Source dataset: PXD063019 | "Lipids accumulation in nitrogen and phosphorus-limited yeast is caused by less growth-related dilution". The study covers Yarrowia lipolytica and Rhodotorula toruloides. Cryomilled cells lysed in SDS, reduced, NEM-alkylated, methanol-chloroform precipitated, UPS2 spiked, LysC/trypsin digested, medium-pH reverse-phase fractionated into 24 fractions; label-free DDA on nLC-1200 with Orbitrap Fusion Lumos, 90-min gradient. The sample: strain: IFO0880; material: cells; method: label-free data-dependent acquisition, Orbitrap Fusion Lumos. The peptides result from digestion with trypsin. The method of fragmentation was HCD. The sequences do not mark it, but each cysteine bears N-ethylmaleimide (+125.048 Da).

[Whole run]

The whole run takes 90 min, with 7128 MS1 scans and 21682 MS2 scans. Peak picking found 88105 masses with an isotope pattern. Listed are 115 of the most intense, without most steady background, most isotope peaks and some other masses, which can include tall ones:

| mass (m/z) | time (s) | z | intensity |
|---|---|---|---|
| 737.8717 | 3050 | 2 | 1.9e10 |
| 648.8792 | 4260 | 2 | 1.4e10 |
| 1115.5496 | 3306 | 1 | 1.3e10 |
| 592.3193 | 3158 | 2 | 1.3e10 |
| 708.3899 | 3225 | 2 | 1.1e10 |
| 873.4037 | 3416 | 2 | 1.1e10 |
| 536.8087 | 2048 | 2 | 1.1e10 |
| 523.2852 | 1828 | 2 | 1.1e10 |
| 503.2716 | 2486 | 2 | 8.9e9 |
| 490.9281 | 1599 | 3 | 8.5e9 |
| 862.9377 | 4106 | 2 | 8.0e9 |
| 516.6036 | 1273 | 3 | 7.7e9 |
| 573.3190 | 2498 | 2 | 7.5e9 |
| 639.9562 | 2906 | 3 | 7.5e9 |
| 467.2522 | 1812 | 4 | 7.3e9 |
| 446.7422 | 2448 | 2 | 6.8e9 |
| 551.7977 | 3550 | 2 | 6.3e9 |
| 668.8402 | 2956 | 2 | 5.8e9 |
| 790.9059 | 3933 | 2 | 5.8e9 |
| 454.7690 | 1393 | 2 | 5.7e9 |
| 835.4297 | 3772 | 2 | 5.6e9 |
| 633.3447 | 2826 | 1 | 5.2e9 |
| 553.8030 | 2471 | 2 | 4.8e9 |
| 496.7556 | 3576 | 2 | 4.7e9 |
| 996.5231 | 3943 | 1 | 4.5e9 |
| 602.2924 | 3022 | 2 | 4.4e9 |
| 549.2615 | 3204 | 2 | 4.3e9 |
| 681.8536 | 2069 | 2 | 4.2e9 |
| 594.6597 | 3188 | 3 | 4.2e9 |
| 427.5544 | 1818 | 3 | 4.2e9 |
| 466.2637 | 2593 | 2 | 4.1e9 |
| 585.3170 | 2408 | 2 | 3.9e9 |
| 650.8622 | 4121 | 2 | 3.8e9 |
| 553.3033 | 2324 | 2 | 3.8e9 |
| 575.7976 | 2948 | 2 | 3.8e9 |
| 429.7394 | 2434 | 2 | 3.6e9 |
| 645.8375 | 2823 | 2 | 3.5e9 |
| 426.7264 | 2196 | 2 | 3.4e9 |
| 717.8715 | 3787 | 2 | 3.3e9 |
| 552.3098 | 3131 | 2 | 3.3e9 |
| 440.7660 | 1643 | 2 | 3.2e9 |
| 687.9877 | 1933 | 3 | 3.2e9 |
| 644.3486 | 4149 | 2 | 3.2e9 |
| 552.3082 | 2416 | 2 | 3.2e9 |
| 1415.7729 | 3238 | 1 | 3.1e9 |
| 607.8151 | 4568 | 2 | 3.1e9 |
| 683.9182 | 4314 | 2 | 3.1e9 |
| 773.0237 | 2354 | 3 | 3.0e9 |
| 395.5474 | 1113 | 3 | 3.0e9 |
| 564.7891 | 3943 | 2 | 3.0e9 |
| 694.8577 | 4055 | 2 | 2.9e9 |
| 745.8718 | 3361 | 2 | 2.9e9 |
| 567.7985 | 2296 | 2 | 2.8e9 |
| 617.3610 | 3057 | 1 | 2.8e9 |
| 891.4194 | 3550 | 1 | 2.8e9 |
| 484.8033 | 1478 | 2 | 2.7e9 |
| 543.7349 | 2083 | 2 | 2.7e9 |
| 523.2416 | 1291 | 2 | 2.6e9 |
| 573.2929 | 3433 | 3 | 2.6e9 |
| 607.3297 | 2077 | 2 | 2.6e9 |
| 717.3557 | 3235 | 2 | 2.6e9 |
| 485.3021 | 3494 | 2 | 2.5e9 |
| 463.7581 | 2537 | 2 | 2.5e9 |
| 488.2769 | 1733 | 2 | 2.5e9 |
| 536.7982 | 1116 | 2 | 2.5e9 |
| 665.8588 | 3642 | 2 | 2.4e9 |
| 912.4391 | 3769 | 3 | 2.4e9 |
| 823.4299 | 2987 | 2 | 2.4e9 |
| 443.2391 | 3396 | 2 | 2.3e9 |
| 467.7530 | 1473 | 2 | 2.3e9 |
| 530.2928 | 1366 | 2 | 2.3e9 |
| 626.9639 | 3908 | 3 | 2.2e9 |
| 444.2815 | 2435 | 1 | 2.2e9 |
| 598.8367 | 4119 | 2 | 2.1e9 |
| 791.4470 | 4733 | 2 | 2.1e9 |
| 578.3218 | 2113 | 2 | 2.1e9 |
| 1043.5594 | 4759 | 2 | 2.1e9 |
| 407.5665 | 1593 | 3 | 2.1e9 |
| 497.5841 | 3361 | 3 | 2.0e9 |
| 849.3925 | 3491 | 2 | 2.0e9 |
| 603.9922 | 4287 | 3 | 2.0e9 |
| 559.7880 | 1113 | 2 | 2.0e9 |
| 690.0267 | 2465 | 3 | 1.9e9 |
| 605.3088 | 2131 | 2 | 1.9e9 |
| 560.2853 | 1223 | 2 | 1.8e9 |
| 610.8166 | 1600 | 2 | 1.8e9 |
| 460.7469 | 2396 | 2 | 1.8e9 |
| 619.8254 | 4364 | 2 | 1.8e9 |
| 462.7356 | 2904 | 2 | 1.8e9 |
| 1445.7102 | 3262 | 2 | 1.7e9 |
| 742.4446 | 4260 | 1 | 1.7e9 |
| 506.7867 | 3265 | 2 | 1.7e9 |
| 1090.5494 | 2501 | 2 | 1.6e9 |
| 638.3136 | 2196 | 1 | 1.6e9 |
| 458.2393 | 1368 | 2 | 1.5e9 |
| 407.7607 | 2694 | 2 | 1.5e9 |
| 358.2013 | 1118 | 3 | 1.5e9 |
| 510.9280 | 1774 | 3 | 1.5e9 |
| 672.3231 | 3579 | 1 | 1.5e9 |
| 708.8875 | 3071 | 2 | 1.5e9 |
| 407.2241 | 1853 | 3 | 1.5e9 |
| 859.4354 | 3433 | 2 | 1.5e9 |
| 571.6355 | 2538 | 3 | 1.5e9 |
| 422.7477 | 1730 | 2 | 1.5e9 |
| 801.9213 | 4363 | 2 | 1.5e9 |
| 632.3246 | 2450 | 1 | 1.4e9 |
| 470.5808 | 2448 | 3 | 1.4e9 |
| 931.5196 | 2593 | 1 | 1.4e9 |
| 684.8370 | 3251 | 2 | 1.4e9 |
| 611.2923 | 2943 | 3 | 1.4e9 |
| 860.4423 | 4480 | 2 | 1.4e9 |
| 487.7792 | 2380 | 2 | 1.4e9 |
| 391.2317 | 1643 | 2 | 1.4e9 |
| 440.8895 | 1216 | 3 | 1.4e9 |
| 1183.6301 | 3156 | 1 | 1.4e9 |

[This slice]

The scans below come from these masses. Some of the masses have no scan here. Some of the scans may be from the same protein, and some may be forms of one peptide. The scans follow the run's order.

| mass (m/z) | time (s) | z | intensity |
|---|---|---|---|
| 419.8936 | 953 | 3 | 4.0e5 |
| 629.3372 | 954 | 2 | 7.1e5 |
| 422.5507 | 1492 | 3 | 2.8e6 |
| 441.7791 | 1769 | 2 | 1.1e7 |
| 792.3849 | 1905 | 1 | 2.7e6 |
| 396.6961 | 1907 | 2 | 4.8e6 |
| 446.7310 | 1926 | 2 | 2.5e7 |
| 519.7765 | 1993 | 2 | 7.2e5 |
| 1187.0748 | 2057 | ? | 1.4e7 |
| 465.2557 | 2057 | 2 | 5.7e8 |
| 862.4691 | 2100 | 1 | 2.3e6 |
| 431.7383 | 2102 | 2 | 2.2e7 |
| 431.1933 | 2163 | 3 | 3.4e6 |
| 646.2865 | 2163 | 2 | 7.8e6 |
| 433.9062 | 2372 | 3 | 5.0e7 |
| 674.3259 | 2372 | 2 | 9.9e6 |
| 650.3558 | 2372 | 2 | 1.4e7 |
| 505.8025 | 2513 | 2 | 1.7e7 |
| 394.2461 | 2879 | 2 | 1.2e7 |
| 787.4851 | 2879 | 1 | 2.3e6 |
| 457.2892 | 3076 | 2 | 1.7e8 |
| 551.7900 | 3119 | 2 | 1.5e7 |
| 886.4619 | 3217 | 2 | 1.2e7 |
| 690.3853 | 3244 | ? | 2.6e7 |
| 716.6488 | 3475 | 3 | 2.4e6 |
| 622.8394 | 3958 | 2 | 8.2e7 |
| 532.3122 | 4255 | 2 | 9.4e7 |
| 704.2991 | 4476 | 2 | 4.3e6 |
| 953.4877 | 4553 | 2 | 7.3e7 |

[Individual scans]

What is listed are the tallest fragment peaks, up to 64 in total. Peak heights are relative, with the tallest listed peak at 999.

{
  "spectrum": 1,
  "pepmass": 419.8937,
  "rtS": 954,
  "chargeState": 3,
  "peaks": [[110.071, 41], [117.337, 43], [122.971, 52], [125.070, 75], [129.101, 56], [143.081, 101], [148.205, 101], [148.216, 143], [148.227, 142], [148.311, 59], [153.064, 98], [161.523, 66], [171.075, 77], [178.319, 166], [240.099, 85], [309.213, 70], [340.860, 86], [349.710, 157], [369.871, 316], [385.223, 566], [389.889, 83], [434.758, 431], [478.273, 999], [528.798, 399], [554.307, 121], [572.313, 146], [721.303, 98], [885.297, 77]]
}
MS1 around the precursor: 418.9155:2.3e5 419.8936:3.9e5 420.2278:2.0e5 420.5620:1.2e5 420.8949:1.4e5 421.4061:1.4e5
Assignments:
385.223	y8++
434.758	y9++
478.273	y10++
528.798	y11++
572.313	y12++
143.081	internal AA
ID: GGSTSVAAARPAGR
Confidence: good
Protein: BY PROTMAP: gi|472588511|gb|EMS25983.1| ERCC4 domain containing protein [Rhodosporidium toruloides NP11] gi|647396303|emb|CDR38351.1| RHTO0S03e08548g1_1 [Rhodosporidium toruloides] (FGENESH: predicted gene_1.515, A0A0K3C4S7)

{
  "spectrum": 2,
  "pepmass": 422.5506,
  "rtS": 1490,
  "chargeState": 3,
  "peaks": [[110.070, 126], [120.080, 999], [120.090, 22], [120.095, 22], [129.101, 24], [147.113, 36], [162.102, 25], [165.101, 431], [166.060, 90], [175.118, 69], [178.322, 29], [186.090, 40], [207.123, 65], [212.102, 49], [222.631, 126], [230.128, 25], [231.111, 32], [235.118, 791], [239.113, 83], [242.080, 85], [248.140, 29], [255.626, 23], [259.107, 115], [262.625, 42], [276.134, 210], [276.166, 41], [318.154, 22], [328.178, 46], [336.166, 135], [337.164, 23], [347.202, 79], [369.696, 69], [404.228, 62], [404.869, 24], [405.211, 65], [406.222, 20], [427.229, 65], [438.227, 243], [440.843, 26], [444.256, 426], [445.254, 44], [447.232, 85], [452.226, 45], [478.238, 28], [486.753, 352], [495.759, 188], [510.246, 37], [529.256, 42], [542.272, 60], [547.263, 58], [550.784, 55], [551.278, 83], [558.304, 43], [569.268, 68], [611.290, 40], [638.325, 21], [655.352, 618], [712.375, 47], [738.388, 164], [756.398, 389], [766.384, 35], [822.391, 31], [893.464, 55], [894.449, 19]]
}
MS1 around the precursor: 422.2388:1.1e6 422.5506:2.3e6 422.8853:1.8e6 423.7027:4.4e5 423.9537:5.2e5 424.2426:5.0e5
Assignments:
175.118	y1
276.166	y2
347.202	y3
444.256	y4
222.631	y4++
558.304	y5
655.352	y6
328.178	y6++
756.398	y7
893.464	y8
447.232	y8++
495.759	y9++
276.134	b2
510.246	b4
255.626	b4++
611.290	b5
822.391	b7
165.101	y3-H2O++
427.229	y4-NH3
638.325	y6-NH3
738.388	y7-H2O
369.696	y7-H2O++
438.227	y8-H2O++
486.753	y9-H2O++
550.784	y10-H2O++
551.278	y10-NH3++
259.107	b2-NH3
248.140	a2
207.123	internal PH-CO
212.102	internal PN
235.118	internal PH
239.113	internal HT
318.154	internal PHT-H2O
336.166	internal PHT
547.263	internal PHTPN
110.070	immonium H
120.080	immonium F
ID: FQPHTPNPATR
Confidence: firm
Protein: Hydroxymethylglutaryl-CoA synthase (AAT19DRAFT_12122, A0A2T0AFE1)

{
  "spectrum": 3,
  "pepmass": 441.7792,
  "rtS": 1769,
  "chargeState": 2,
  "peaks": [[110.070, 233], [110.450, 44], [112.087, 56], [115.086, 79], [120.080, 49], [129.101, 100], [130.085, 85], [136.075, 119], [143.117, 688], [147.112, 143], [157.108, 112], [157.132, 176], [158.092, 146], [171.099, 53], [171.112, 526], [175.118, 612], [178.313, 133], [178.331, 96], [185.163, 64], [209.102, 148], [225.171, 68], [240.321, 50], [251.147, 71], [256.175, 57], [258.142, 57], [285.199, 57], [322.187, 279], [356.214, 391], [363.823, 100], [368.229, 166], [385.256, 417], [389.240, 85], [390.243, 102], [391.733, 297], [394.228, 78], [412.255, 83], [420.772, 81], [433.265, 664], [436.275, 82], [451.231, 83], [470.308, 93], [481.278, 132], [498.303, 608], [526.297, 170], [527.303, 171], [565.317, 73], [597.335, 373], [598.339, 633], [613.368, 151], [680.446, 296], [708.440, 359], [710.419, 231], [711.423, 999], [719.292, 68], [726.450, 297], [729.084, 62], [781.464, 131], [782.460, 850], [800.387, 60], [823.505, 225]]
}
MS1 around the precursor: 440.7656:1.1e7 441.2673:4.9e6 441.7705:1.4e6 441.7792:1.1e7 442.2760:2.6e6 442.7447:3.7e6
Assignments:
175.118	y1
385.256	y3
613.368	y5
726.450	y6
498.303	b4
708.440	b6
157.108	y1-H2O
158.092	y1-NH3
368.229	y3-NH3
481.278	b4-NH3
470.308	a4
680.446	a6
433.265	precursor-NH3++
112.087	immonium R-NH3
ID: RLVEPLR
Confidence: tentative
Protein: FGENESH: predicted gene_10.334 protein (FGENESH: predicted gene_10.334, A0A0K3CR03), if the peptide is right

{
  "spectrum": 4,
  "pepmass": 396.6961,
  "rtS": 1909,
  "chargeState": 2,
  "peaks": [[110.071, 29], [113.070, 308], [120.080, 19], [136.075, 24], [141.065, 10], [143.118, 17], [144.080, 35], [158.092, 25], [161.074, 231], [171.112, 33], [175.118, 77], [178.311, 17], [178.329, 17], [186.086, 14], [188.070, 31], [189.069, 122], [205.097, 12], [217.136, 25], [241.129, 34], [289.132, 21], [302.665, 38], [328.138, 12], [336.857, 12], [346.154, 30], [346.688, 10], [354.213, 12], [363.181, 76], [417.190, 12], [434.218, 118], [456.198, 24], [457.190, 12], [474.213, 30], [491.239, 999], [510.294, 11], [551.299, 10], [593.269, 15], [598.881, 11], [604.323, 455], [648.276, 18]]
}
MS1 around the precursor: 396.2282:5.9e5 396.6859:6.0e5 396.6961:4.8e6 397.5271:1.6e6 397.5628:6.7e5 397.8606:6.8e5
Assignments:
175.118	y1
363.181	y3
434.218	y4
491.239	y5
604.323	y6
302.665	y6++
189.069	b2
158.092	y1-NH3
289.132	y2-NH3
346.154	y3-NH3
417.190	y4-NH3
474.213	y5-NH3
161.074	a2
143.118	internal IG-CO
171.112	internal IG
186.086	internal GAG
ID: GMIGAGMR
Confidence: firm
Protein: chitin synthase (AAT19DRAFT_15828, A0A2T0A4Z1)

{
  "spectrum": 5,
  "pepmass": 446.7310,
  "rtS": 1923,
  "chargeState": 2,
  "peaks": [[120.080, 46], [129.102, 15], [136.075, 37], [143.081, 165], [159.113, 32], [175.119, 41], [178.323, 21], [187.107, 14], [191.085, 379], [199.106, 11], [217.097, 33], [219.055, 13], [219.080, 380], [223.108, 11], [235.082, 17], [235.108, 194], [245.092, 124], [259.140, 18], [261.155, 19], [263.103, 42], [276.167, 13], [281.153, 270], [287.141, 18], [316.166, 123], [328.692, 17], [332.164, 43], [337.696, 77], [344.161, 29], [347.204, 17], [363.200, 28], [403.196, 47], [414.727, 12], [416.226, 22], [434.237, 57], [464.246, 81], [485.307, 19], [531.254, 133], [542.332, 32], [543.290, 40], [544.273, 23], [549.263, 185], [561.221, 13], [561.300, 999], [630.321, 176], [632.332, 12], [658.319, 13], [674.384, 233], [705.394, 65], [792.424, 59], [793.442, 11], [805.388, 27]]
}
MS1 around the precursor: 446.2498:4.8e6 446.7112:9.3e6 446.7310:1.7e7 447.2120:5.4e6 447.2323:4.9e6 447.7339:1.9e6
Assignments:
175.119	y1
363.200	y3
464.246	y4
561.300	y5
281.153	y5++
674.384	y6
337.696	y6++
219.080	b2
332.164	b3
543.290	y5-H2O
544.273	y5-NH3
328.692	y6-H2O++
191.085	a2
199.106	internal PT
ID: SMLPTTSR
Confidence: good
Protein: chitin synthase (AAT19DRAFT_15828, A0A2T0A4Z1)

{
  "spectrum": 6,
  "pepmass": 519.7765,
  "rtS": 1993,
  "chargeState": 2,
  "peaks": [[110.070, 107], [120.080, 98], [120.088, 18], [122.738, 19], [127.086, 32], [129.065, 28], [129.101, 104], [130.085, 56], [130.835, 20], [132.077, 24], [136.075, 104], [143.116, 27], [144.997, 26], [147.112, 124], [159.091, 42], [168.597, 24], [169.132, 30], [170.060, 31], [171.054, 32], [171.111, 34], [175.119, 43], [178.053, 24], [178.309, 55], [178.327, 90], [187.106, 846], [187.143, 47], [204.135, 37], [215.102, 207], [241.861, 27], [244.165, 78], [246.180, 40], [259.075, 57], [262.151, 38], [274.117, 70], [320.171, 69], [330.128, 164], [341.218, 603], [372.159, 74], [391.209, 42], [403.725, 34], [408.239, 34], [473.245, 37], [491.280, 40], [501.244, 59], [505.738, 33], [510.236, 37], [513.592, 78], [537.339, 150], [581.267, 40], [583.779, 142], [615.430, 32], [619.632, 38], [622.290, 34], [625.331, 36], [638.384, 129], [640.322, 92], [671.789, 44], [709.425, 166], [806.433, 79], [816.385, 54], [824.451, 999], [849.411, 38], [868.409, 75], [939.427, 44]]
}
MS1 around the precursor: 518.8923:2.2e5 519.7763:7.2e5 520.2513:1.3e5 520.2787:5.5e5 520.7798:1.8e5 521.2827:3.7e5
Assignments:
147.112	y1
244.165	y2
341.218	y3
537.339	y5
638.384	y6
709.425	y7
824.451	y8
215.102	b2
330.128	b3
129.101	y1-H2O
130.085	y1-NH3
806.433	y8-H2O
403.725	y8-H2O++
187.106	a2
ID: DVDATPVPPK
Confidence: firm
Protein: MICOS complex subunit MIC60 (FGENESH: predicted gene_1.532, A0A0K3CBZ7)

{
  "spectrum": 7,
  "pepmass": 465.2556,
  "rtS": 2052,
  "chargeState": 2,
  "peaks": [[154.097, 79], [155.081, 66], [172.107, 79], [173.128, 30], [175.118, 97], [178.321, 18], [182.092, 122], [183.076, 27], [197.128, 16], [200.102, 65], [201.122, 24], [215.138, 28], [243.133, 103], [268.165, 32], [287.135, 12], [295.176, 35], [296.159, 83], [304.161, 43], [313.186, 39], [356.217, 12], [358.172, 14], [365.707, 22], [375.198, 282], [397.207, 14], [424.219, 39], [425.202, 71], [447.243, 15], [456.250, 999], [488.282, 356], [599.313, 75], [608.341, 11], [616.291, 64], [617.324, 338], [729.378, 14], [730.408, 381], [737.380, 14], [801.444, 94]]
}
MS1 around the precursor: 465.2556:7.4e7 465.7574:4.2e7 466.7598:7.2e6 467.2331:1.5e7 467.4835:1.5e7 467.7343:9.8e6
Assignments:
175.118	y1
304.161	y2
375.198	y3
488.282	y4
617.324	y5
730.408	y6
365.707	y6++
801.444	y7
200.102	b2
313.186	b3
287.135	y2-NH3
358.172	y3-NH3
599.313	y5-H2O
182.092	b2-H2O
183.076	b2-NH3
295.176	b3-H2O
296.159	b3-NH3
424.219	b4-H2O
425.202	b4-NH3
608.341	b6-H2O
737.380	b7-H2O
172.107	a2
456.250	precursor-H2O++
215.138	internal LE-CO
243.133	internal LE
356.217	internal LEI
ID: QALEIAER
Confidence: firm
Protein: MICOS complex subunit MIC60 (FGENESH: predicted gene_1.532, A0A0K3CBZ7)

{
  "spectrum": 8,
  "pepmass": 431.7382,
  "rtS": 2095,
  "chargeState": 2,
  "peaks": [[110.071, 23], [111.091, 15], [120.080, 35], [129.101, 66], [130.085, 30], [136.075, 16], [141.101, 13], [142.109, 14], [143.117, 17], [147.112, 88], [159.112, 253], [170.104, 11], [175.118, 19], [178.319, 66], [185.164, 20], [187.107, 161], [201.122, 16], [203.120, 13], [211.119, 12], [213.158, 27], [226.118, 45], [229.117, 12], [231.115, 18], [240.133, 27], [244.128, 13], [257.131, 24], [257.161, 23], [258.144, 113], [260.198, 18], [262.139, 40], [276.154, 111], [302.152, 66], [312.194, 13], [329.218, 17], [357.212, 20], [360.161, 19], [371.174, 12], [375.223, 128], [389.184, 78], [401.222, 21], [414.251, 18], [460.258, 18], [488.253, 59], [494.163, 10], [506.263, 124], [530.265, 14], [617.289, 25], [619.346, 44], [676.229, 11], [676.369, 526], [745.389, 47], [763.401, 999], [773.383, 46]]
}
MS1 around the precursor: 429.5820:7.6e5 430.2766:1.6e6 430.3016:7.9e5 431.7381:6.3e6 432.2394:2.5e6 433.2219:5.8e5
Assignments:
147.112	y1
276.154	y2
375.223	y3
506.263	y4
619.346	y5
676.369	y6
763.401	y7
187.107	b2
244.128	b3
357.212	b4
488.253	b5
129.101	y1-H2O
130.085	y1-NH3
258.144	y2-H2O
745.389	y7-H2O
226.118	b3-H2O
159.112	a2
329.218	a4
460.258	a5
201.122	internal VE-CO
203.120	internal MV-CO
229.117	internal VE
231.115	internal MV
302.152	internal GLM
389.184	internal SGLM
401.222	internal GLMV
ID: VSGLMVEK
Confidence: firm
Protein: Coenzyme Q-binding protein COQ10 START domain-containing protein (FGENESH: predicted gene_1.170, A0A0K3C428)

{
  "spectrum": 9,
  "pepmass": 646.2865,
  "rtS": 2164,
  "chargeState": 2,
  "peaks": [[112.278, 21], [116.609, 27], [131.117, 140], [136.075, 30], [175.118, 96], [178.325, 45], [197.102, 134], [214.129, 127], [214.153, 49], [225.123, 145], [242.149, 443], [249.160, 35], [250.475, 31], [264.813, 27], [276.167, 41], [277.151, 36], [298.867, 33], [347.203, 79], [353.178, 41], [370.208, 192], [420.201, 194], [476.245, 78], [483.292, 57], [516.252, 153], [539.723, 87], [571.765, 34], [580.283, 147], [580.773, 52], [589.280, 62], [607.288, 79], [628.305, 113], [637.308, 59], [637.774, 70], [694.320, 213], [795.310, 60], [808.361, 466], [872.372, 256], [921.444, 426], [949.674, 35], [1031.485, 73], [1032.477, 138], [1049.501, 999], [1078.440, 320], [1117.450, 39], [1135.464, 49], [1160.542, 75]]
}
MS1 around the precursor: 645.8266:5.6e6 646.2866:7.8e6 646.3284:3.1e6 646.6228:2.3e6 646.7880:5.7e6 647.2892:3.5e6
Assignments:
175.118	y1
420.201	y3
795.310	y6
1078.440	y8
539.723	y8++
214.129	b2
628.305	b5
872.372	b7
1117.450	b9
197.102	b2-NH3
637.774	precursor-NH3++
ID: GRPWMEDMNR
Confidence: firm
Protein: Mitochondrial escape protein 2 (FGENESH: predicted gene_4.71, A0A0K3C9K6)

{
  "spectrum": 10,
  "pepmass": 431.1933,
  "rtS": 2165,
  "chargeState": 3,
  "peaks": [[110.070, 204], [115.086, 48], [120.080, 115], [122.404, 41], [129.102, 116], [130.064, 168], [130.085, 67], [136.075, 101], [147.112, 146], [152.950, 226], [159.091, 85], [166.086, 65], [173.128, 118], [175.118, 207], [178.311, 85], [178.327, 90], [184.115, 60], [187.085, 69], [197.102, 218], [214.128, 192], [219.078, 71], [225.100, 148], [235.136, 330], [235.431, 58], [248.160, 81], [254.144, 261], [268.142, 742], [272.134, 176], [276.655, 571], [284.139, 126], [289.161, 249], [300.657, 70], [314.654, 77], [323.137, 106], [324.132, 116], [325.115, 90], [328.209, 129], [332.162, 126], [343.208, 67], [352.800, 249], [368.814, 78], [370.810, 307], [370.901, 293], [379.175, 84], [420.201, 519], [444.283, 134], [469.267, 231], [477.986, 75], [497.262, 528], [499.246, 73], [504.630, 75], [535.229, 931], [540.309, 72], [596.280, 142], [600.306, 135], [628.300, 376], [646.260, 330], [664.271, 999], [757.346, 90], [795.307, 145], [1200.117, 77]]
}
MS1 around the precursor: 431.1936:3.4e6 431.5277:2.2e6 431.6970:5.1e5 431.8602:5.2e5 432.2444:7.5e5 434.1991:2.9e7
Same neutral mass as scan 9, in a different charge state and at about the same time. The peaks in common include that scan's b2, b5, y1, y3 and y6.
Assignments:
175.118	y1
289.161	y2
420.201	y3
535.229	y4
664.271	y5
795.307	y6
214.128	b2
497.262	b4
628.300	b5
314.654	b5++
757.346	b6
379.175	b6++
272.134	y2-NH3
646.260	y5-H2O
197.102	b2-NH3
469.267	a4
600.306	a5
284.139	internal PW
159.091	immonium W
ID: GRPWMEDMNR
Confidence: firm
Protein: Mitochondrial escape protein 2 (FGENESH: predicted gene_4.71, A0A0K3C9K6)

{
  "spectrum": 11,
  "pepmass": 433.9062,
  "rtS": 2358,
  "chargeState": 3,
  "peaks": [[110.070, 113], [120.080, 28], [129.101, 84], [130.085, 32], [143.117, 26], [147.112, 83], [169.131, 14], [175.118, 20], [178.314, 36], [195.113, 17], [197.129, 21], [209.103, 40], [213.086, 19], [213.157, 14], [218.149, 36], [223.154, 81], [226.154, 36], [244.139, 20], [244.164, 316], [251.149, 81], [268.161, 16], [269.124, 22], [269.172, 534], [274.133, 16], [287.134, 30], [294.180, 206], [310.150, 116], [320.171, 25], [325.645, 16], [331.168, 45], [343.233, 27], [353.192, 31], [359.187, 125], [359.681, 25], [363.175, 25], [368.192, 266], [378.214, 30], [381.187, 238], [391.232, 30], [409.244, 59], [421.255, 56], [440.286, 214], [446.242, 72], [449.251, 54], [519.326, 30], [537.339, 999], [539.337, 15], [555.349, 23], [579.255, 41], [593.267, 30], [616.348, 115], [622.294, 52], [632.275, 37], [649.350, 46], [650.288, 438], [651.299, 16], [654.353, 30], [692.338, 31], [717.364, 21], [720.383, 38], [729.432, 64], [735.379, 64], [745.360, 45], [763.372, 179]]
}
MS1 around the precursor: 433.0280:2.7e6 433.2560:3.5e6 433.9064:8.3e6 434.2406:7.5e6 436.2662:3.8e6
Assignments:
147.112	y1
244.164	y2
343.233	y3
440.286	y4
537.339	y5
269.172	y5++
310.150	b3
381.187	b4
593.267	b6
650.288	b7
325.645	b7++
763.372	b8
129.101	y1-H2O
130.085	y1-NH3
226.154	y2-H2O
363.175	b4-H2O
632.275	b7-H2O
745.360	b8-H2O
353.192	a4
622.294	a7
735.379	a8
169.131	internal PV-CO
195.113	internal PP
197.129	internal PV
209.103	internal HA
213.086	internal PD
294.180	internal PPV
391.232	internal PPVP
110.070	immonium H
ID: ATHAPDGLPPVPK
Confidence: firm
Protein: BY PROTMAP: gi|472588555|gb|EMS26027.1| NADH dehydrogenase (Ubiquinone) 1 beta subcomplex 8 [Rhodosporidium toruloides NP11] gi|647396344|emb|CDR38440.1| RHTO0S03e09538g1_1 [Rhodosporidium toruloides] (FGENESH: predicted gene_1.478, A0A0K3C7I1)

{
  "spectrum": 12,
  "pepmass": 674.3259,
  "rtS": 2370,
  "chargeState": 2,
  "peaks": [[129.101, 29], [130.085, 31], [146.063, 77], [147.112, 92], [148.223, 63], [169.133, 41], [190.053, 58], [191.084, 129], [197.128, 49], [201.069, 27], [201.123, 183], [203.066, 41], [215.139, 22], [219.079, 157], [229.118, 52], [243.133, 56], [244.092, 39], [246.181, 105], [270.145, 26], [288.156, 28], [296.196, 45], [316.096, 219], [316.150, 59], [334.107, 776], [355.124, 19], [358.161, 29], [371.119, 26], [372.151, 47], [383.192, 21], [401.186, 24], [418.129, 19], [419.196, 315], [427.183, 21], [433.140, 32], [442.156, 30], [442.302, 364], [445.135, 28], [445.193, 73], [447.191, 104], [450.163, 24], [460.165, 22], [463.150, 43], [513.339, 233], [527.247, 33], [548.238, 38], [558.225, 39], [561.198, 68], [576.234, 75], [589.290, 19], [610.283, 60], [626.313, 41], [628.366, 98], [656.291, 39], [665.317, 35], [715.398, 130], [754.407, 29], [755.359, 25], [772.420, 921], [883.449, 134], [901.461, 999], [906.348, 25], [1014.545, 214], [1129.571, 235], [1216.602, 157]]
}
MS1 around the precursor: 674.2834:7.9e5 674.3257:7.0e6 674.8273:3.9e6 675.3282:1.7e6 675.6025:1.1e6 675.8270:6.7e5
Assignments:
147.112	y1
246.181	y2
442.302	y4
513.339	y5
628.366	y6
715.398	y7
772.420	y8
901.461	y9
1014.545	y10
1129.571	y11
1216.602	y12
219.079	b2
334.107	b3
447.191	b4
576.234	b5
906.348	b9
129.101	y1-H2O
130.085	y1-NH3
754.407	y8-H2O
883.449	y9-H2O
201.069	b2-H2O
316.096	b3-H2O
558.225	b5-H2O
191.084	a2
419.196	a4
548.238	a5
665.317	precursor-H2O++
169.133	internal PV-CO
197.128	internal PV
201.123	internal DI-CO
203.066	internal SD
215.139	internal IE-CO
229.118	internal DI
243.133	internal IE
296.196	internal PVV
316.150	internal SDI
358.161	internal DIE
383.192	internal DAPV
445.193	internal SDIE
ID: MSDIEGSDAPVVK
Confidence: firm
Protein: U3 small nucleolar ribonucleoprotein protein IMP3 (FGENESH: predicted gene_5.254, A0A0K3CD76)

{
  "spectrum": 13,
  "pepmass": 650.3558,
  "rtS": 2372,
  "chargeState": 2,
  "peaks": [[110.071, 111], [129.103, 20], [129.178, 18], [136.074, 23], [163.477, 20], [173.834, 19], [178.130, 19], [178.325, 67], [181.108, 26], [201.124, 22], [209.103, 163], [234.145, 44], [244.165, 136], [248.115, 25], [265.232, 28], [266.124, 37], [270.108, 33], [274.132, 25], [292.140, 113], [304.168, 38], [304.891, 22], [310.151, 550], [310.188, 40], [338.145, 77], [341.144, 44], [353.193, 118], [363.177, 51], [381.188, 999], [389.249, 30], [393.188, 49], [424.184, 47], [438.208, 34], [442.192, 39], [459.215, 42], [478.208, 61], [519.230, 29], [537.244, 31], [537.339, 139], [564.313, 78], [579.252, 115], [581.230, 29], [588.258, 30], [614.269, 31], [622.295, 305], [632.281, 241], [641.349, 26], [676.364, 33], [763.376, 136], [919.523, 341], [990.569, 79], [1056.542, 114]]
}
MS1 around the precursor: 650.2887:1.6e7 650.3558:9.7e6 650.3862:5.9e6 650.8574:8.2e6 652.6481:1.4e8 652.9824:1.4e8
The same neutral mass as scan 11, at another charge and at about the same time. The peaks in common include scan 11's b3, b4, b8, y2 and y5.
Assignments:
244.165	y2
537.339	y5
919.523	y9
990.569	y10
564.313	y11++
310.151	b3
381.188	b4
763.376	b8
1056.542	b11
129.103	y1-H2O
292.140	b3-H2O
363.177	b4-H2O
632.281	b7-H2O
353.193	a4
641.349	precursor-H2O++
181.108	internal HA-CO
209.103	internal HA
270.108	internal PDG
341.144	internal APDG
110.071	immonium H
ID: ATHAPDGLPPVPK
Confidence: good
Protein: BY PROTMAP: gi|472588555|gb|EMS26027.1| NADH dehydrogenase (Ubiquinone) 1 beta subcomplex 8 [Rhodosporidium toruloides NP11] gi|647396344|emb|CDR38440.1| RHTO0S03e09538g1_1 [Rhodosporidium toruloides] (FGENESH: predicted gene_1.478, A0A0K3C7I1)

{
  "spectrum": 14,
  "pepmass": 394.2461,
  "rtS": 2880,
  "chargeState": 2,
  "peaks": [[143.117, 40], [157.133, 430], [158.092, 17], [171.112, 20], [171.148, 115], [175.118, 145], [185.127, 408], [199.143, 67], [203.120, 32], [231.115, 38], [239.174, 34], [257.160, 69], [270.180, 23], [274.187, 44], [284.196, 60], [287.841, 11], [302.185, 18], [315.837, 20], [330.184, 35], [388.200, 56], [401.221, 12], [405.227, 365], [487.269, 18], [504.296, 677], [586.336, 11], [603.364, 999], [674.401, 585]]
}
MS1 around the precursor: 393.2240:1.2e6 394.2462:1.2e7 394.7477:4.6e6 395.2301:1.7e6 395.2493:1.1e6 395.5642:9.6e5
Assignments:
175.118	y1
274.187	y2
405.227	y3
504.296	y4
603.364	y5
302.185	y5++
674.401	y6
185.127	b2
284.196	b3
158.092	y1-NH3
257.160	y2-NH3
388.200	y3-NH3
487.269	y4-NH3
586.336	y5-NH3
157.133	a2
143.117	internal AV-CO
171.112	internal AV
171.148	internal VV-CO
199.143	internal VV
203.120	internal VM-CO
231.115	internal VM
270.180	internal AVV
330.184	internal VVM
401.221	internal AVVM
ID: LAVVMVR
Confidence: firm
Protein: U3 small nucleolar ribonucleoprotein protein IMP3 (FGENESH: predicted gene_5.254, A0A0K3CD76)

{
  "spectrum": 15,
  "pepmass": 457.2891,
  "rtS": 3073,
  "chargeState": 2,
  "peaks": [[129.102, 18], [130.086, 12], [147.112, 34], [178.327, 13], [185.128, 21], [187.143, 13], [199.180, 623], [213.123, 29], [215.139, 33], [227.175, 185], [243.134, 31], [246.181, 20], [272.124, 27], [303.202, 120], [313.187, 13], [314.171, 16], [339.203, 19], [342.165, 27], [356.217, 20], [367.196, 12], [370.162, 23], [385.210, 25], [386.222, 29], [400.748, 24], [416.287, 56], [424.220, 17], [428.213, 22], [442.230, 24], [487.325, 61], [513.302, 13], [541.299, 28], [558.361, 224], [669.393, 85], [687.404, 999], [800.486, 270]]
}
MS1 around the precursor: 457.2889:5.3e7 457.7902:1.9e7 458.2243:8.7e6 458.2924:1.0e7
Assignments:
147.112	y1
246.181	y2
303.202	y3
416.287	y4
487.325	y5
558.361	y6
687.404	y7
800.486	y8
400.748	y8++
227.175	b2
356.217	b3
129.102	y1-H2O
130.086	y1-NH3
669.393	y7-H2O
199.180	a2
185.128	internal AI
215.139	internal LE-CO
243.134	internal LE
272.124	internal EAA
313.187	internal AAIG
314.171	internal LEA
385.210	internal LEAA
ID: LLEAAIGVK
Confidence: firm
Protein: thioredoxin-dependent peroxiredoxin (RHTO0S_05e01266g, A0A061AT10)

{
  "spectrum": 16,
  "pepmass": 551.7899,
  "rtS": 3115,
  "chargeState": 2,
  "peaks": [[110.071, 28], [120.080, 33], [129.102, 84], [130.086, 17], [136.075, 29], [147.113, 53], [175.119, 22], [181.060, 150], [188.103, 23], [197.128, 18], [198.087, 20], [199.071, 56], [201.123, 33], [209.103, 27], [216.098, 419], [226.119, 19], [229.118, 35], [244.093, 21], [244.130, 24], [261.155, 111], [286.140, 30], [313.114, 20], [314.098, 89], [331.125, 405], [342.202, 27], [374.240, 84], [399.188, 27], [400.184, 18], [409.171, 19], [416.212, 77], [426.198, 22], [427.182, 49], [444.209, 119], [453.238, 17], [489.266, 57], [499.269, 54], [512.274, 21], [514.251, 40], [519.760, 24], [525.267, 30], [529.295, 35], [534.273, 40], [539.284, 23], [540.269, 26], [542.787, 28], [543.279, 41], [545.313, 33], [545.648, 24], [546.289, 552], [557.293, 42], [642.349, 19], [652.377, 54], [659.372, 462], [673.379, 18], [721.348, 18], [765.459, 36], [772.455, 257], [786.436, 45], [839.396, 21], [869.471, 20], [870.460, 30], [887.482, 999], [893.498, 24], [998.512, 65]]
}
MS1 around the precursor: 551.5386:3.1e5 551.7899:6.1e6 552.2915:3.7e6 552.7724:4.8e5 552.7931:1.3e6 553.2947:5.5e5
Assignments:
147.113	y1
261.155	y2
374.240	y3
489.266	y4
546.289	y5
659.372	y6
772.455	y7
887.482	y8
216.098	b2
331.125	b3
444.209	b4
557.293	b5
129.102	y1-H2O
130.086	y1-NH3
244.130	y2-NH3
642.349	y6-NH3
869.471	y8-H2O
870.460	y8-NH3
998.512	y9-NH3
499.269	y9-H2O++
198.087	b2-H2O
199.071	b2-NH3
313.114	b3-H2O
314.098	b3-NH3
426.198	b4-H2O
427.182	b4-NH3
539.284	b5-H2O
540.269	b5-NH3
188.103	a2
416.212	a4
529.295	a5
542.787	precursor-H2O++
543.279	precursor-NH3++
201.123	internal DL-CO
229.118	internal DL
244.093	internal QD
286.140	internal LGD
342.202	internal DLL
400.184	internal GDLN
ID: SQDLLGDLNK
Confidence: firm
Protein: Mitochondrial escape protein 2 (FGENESH: predicted gene_4.71, A0A0K3C9K6)

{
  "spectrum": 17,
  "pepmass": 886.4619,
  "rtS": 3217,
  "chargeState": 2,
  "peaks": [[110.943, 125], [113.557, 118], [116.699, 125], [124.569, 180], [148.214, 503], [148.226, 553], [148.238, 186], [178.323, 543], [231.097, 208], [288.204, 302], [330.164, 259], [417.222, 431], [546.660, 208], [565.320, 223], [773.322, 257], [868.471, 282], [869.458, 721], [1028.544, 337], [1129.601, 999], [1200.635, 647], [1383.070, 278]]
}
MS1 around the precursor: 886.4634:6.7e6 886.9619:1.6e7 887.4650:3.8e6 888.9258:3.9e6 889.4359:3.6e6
Assignments:
417.222	y3
1028.544	y8
1129.601	y9
1200.635	y10
330.164	b3
ID: LDTELATQQEIINQR
Confidence: good
Protein: MICOS complex subunit MIC60 (FGENESH: predicted gene_1.532, A0A0K3CBZ7)

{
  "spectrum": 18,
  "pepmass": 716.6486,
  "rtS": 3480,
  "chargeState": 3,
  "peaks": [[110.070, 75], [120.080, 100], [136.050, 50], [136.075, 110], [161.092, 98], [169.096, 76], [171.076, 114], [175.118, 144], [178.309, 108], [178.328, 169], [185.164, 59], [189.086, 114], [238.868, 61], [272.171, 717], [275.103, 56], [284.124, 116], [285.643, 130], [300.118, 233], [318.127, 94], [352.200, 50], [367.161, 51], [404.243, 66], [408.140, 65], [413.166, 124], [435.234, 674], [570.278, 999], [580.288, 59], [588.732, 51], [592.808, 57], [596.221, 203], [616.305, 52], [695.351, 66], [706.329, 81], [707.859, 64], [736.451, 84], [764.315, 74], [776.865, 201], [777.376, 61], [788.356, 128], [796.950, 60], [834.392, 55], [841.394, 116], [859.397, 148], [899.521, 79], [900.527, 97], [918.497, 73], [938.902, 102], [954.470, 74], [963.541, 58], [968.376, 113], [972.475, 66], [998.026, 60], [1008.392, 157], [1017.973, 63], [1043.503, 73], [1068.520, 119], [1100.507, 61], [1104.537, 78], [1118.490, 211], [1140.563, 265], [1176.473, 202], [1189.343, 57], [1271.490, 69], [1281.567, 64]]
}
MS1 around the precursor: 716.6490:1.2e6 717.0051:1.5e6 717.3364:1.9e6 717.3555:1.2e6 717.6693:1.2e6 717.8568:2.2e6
Assignments:
175.118	y1
272.171	y2
435.234	y3
788.356	y6
859.397	y7
972.475	y8
1043.503	y9
1140.563	y10
776.865	y14++
834.392	y15++
189.086	b2
318.127	b3
596.221	b5
764.315	b7
1008.392	b9
1176.473	b11
938.902	b17++
954.470	y8-H2O
171.076	b2-H2O
300.118	b3-H2O
161.092	a2
169.096	internal PA
284.124	internal DPA
408.140	internal EYD
413.166	internal PADE
110.070	immonium H
136.075	immonium Y
ID: TSEYDPADEPALAS[Dehydrated]M[Oxidation]HYPR
Confidence: fair
Alternatives: TSEYDPADEPALAS[Dehydrated]MH[Oxidation]YPR, speculative
The fragments leave the site open.
Protein: BY PROTMAP: gi|472588555|gb|EMS26027.1| NADH dehydrogenase (Ubiquinone) 1 beta subcomplex 8 [Rhodosporidium toruloides NP11] gi|647396344|emb|CDR38440.1| RHTO0S03e09538g1_1 [Rhodosporidium toruloides] (FGENESH: predicted gene_1.478, A0A0K3C7I1)

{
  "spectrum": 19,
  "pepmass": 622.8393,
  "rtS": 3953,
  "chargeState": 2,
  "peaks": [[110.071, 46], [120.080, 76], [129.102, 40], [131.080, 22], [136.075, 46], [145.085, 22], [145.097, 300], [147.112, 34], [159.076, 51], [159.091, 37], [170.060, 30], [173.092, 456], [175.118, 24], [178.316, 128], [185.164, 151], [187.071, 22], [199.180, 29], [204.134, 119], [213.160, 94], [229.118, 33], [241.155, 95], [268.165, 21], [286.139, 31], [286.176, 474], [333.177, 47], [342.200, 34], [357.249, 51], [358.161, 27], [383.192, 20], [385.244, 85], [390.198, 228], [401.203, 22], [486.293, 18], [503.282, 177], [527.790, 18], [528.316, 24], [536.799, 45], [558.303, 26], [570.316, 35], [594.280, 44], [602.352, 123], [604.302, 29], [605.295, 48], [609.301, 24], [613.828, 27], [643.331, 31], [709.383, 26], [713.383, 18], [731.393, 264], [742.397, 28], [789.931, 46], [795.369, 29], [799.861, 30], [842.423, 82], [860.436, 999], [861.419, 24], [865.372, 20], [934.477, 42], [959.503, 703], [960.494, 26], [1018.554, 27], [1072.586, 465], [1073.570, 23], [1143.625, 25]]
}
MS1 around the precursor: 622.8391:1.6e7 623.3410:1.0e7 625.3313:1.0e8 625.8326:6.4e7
Assignments:
147.112	y1
204.134	y2
333.177	y3
390.198	y4
503.282	y5
602.352	y6
731.393	y7
860.436	y8
959.503	y9
1072.586	y10
536.799	y10++
1143.625	y11
173.092	b2
286.176	b3
385.244	b4
643.331	b6
742.397	b7
129.102	y1-H2O
713.383	y7-H2O
842.423	y8-H2O
527.790	y10-H2O++
268.165	b3-H2O
145.097	a2
357.249	a4
159.076	internal GE-CO
185.164	internal LV-CO
187.071	internal GE
213.160	internal LV
229.118	internal VE
342.200	internal LVE
358.161	internal VEE
ID: TALVEEVLGEGK
Confidence: firm
Protein: Mitochondrial escape protein 2 (FGENESH: predicted gene_4.71, A0A0K3C9K6)

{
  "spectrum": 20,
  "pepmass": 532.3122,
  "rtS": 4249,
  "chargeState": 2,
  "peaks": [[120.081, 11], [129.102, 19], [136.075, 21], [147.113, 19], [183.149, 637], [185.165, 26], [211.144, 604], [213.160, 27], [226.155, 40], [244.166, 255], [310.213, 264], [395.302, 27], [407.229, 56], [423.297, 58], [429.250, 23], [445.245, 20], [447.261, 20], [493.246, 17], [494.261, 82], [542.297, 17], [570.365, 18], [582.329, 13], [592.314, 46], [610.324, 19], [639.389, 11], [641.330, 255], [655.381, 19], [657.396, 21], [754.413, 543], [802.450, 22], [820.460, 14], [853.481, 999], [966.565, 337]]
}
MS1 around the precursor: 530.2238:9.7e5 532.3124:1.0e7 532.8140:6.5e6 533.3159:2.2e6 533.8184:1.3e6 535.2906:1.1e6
Assignments:
147.113	y1
244.166	y2
407.229	y3
494.261	y4
641.330	y5
754.413	y6
853.481	y7
966.565	y8
211.144	b2
310.213	b3
423.297	b4
570.365	b5
657.396	b6
820.460	b7
129.102	y1-H2O
226.155	y2-H2O
639.389	b6-H2O
802.450	b7-H2O
183.149	a2
395.302	a4
185.165	internal LV-CO
213.160	internal LV
447.261	internal VIFS
120.081	immonium F
136.075	immonium Y
ID: PLVIFSYPK
Confidence: firm
Protein: thioredoxin-dependent peroxiredoxin (RHTO0S_05e01266g, A0A061AT10)

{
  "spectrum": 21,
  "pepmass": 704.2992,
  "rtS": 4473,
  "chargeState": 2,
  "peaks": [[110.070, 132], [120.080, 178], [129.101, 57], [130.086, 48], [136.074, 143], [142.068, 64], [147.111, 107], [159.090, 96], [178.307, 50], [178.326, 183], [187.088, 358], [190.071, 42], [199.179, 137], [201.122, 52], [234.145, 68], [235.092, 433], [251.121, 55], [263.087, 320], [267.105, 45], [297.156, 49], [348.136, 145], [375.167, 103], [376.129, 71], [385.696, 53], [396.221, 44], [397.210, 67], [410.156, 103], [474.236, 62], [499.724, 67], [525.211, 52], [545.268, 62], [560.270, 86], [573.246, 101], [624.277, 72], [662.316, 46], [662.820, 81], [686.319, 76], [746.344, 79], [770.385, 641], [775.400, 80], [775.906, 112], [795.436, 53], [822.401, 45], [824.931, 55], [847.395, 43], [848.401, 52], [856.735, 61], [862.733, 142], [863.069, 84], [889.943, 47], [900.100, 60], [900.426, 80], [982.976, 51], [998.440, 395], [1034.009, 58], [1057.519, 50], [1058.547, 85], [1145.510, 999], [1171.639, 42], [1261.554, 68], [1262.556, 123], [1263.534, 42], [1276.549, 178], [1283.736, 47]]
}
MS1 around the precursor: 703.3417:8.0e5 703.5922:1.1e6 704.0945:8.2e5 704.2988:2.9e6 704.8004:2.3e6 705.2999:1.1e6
Assignments:
147.111	y1
375.167	y2
474.236	y3
545.268	y4
770.385	y6
385.696	y6++
998.440	y7
499.724	y7++
1145.510	y8
1276.549	y9
263.087	b2
410.156	b3
129.101	y1-H2O
130.086	y1-NH3
235.092	a2
297.156	internal PQA
348.136	internal FC-CO
376.129	internal FC
396.221	internal PQAV
525.211	internal CPQA
624.277	internal PQAVC
120.080	immonium F
ID: MMFCPQAVCK
Confidence: firm
Protein: chitin synthase (AAT19DRAFT_15828, A0A2T0A4Z1)

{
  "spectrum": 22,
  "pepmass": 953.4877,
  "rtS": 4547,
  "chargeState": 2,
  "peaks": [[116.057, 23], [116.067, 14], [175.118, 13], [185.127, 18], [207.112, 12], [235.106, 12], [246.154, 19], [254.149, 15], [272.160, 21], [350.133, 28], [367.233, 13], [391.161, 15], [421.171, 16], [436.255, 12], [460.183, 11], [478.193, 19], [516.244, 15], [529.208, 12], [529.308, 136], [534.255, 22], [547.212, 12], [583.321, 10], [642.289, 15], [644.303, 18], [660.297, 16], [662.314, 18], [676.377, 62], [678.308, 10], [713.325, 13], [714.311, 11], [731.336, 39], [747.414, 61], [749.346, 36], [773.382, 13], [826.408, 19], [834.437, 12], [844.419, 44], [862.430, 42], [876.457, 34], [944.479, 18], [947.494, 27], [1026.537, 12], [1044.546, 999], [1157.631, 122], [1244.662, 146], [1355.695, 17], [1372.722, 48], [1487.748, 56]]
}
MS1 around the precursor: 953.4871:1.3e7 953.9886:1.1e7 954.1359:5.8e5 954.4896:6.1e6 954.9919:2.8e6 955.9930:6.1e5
Assignments:
175.118	y1
246.154	y2
529.308	y5
676.377	y6
747.414	y7
876.457	y8
947.494	y9
1044.546	y10
1157.631	y11
1244.662	y12
1372.722	y13
1487.748	y14
185.127	b2
272.160	b3
534.255	b5
662.314	b6
749.346	b7
862.430	b8
1026.537	y10-H2O
1355.695	y13-NH3
254.149	b3-H2O
516.244	b5-H2O
644.303	b6-H2O
731.336	b7-H2O
844.419	b8-H2O
834.437	a8
944.479	precursor-H2O++
207.112	internal SF-CO
235.106	internal SF
350.133	internal SFD
391.161	internal FDQ
421.171	internal ASFD
478.193	internal SFDQ
ID: LASFDQSLPAEAFPSVAR
Confidence: firm
Protein: Mitochondrial escape protein 2 (FGENESH: predicted gene_4.71, A0A0K3C9K6)

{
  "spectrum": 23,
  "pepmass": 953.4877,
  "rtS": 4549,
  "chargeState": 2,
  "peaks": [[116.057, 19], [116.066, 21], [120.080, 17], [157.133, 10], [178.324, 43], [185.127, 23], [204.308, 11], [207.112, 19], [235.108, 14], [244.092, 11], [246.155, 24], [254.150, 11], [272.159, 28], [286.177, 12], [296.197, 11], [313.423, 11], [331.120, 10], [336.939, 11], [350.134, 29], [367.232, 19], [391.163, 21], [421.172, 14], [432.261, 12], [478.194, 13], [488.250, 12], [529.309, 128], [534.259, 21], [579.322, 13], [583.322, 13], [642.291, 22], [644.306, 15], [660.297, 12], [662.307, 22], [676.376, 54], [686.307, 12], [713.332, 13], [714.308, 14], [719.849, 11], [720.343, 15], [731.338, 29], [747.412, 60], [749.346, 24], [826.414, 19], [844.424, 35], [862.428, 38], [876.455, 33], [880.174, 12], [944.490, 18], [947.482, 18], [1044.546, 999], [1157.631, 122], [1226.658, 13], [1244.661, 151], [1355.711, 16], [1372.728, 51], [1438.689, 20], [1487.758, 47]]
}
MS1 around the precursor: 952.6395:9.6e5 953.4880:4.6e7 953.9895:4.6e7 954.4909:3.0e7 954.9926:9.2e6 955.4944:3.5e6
The same precursor as scan 22 and at about the same time. The peaks in common include scan 22's y7, y8, y9, y10, y11, y12, y13 and y14.
Assignments:
246.155	y2
432.261	y4
529.309	y5
676.376	y6
747.412	y7
876.455	y8
947.482	y9
1044.546	y10
1157.631	y11
579.322	y11++
1244.661	y12
1372.728	y13
1487.758	y14
185.127	b2
272.159	b3
534.259	b5
662.307	b6
749.346	b7
862.428	b8
1226.658	y12-H2O
1355.711	y13-NH3
254.150	b3-H2O
644.306	b6-H2O
731.338	b7-H2O
844.424	b8-H2O
157.133	a2
944.490	precursor-H2O++
207.112	internal SF-CO
235.108	internal SF
244.092	internal DQ
350.134	internal SFD
391.163	internal FDQ
421.172	internal ASFD
478.194	internal SFDQ
120.080	immonium F
ID: LASFDQSLPAEAFPSVAR
Confidence: firm
Protein: Mitochondrial escape protein 2 (FGENESH: predicted gene_4.71, A0A0K3C9K6)

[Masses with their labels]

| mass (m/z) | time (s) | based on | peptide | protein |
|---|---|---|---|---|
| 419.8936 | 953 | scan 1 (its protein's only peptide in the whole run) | GGSTSVAAARPAGR | BY PROTMAP: gi|472588511|gb|EMS25983.1| ERCC4 domain containing protein [Rhodosporidium toruloides NP11] gi|647396303|emb|CDR38351.1| RHTO0S03e08548g1_1 [Rhodosporidium toruloides] (A0A0K3C4S7) (rests on one peptide) |
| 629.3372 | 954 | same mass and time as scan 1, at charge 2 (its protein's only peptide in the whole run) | GGSTSVAAARPAGR | BY PROTMAP: gi|472588511|gb|EMS25983.1| ERCC4 domain containing protein [Rhodosporidium toruloides NP11] gi|647396303|emb|CDR38351.1| RHTO0S03e08548g1_1 [Rhodosporidium toruloides] (A0A0K3C4S7) (rests on one peptide) |
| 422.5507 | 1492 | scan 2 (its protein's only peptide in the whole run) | FQPHTPNPATR | Hydroxymethylglutaryl-CoA synthase (A0A2T0AFE1) (rests on one peptide) |
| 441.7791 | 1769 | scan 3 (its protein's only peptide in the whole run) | RLVEPLR (uncertain) | FGENESH: predicted gene_10.334 protein (A0A0K3CR03), if the peptide is right (rests on one peptide) |
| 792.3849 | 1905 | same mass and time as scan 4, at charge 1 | GMIGAGMR | chitin synthase (A0A2T0A4Z1) |
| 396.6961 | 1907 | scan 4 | GMIGAGMR | chitin synthase (A0A2T0A4Z1) |
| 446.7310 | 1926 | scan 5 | SMLPTTSR | chitin synthase (A0A2T0A4Z1) |
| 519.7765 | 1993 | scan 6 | DVDATPVPPK | MICOS complex subunit MIC60 (A0A0K3CBZ7) |
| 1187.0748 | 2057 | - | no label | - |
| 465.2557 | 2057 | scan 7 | QALEIAER | MICOS complex subunit MIC60 (A0A0K3CBZ7) |
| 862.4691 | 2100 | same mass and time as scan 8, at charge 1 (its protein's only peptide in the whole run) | VSGLMVEK | Coenzyme Q-binding protein COQ10 START domain-containing protein (A0A0K3C428) (rests on one peptide) |
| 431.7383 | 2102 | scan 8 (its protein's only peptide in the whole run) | VSGLMVEK | Coenzyme Q-binding protein COQ10 START domain-containing protein (A0A0K3C428) (rests on one peptide) |
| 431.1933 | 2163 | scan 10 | GRPWMEDMNR | Mitochondrial escape protein 2 (A0A0K3C9K6) |
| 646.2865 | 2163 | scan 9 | GRPWMEDMNR | Mitochondrial escape protein 2 (A0A0K3C9K6) |
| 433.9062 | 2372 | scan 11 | ATHAPDGLPPVPK | BY PROTMAP: gi|472588555|gb|EMS26027.1| NADH dehydrogenase (Ubiquinone) 1 beta subcomplex 8 [Rhodosporidium toruloides NP11] gi|647396344|emb|CDR38440.1| RHTO0S03e09538g1_1 [Rhodosporidium toruloides] (A0A0K3C7I1) |
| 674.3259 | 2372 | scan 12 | MSDIEGSDAPVVK | U3 small nucleolar ribonucleoprotein protein IMP3 (A0A0K3CD76) |
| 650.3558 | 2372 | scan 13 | ATHAPDGLPPVPK | BY PROTMAP: gi|472588555|gb|EMS26027.1| NADH dehydrogenase (Ubiquinone) 1 beta subcomplex 8 [Rhodosporidium toruloides NP11] gi|647396344|emb|CDR38440.1| RHTO0S03e09538g1_1 [Rhodosporidium toruloides] (A0A0K3C7I1) |
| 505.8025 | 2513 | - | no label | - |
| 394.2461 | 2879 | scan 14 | LAVVMVR | U3 small nucleolar ribonucleoprotein protein IMP3 (A0A0K3CD76) |
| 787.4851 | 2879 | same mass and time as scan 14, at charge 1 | LAVVMVR | U3 small nucleolar ribonucleoprotein protein IMP3 (A0A0K3CD76) |
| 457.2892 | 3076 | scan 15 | LLEAAIGVK | thioredoxin-dependent peroxiredoxin (A0A061AT10) |
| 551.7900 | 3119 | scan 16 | SQDLLGDLNK | Mitochondrial escape protein 2 (A0A0K3C9K6) |
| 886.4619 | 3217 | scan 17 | LDTELATQQEIINQR | MICOS complex subunit MIC60 (A0A0K3CBZ7) |
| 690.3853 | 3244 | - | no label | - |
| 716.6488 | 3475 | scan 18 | TSEYDPADEPALAS[Dehydrated]M[Oxidation]HYPR (site uncertain) | BY PROTMAP: gi|472588555|gb|EMS26027.1| NADH dehydrogenase (Ubiquinone) 1 beta subcomplex 8 [Rhodosporidium toruloides NP11] gi|647396344|emb|CDR38440.1| RHTO0S03e09538g1_1 [Rhodosporidium toruloides] (A0A0K3C7I1) |
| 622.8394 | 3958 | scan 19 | TALVEEVLGEGK | Mitochondrial escape protein 2 (A0A0K3C9K6) |
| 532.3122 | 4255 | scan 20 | PLVIFSYPK | thioredoxin-dependent peroxiredoxin (A0A061AT10) |
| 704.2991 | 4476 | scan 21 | MMFCPQAVCK | chitin synthase (A0A2T0A4Z1) |
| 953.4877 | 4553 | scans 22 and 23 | LASFDQSLPAEAFPSVAR | Mitochondrial escape protein 2 (A0A0K3C9K6) |

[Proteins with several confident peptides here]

- Scans 4, 5 and 21: 3 peptides of chitin synthase (AAT19DRAFT_15828, A0A2T0A4Z1). These scans cover residues 663-670, 693-700 and 1083-1092 of its 1536 residues.
- Scans 6, 7 and 17: 3 peptides of MICOS complex subunit MIC60 (FGENESH: predicted gene_1.532, A0A0K3CBZ7). These scans cover residues 271-280, 448-462 and 692-699 of its 709 residues.
- Scans 9, 10, 16, 19, 22 and 23: 4 peptides of Mitochondrial escape protein 2 (FGENESH: predicted gene_4.71, A0A0K3C9K6). These scans cover residues 1228-1237, 1546-1555, 1763-1774 and 2051-2068 of its 2286 residues.
- Scans 11, 13 and 18: 2 peptides of BY PROTMAP: gi|472588555|gb|EMS26027.1| NADH dehydrogenase (Ubiquinone) 1 beta subcomplex 8 [Rhodosporidium toruloides NP11] gi|647396344|emb|CDR38440.1| RHTO0S03e09538g1_1 [Rhodosporidium toruloides] (FGENESH: predicted gene_1.478, A0A0K3C7I1). These scans cover residues 19-31 and 37-55 of its 165 residues.
- Scans 12 and 14: 2 peptides of U3 small nucleolar ribonucleoprotein protein IMP3 (FGENESH: predicted gene_5.254, A0A0K3CD76). These scans cover residues 93-105 and 134-140 of its 227 residues.
- Scans 15 and 20: 2 peptides of thioredoxin-dependent peroxiredoxin (RHTO0S_05e01266g, A0A061AT10). These scans cover residues 155-163 and 245-253 of its 279 residues.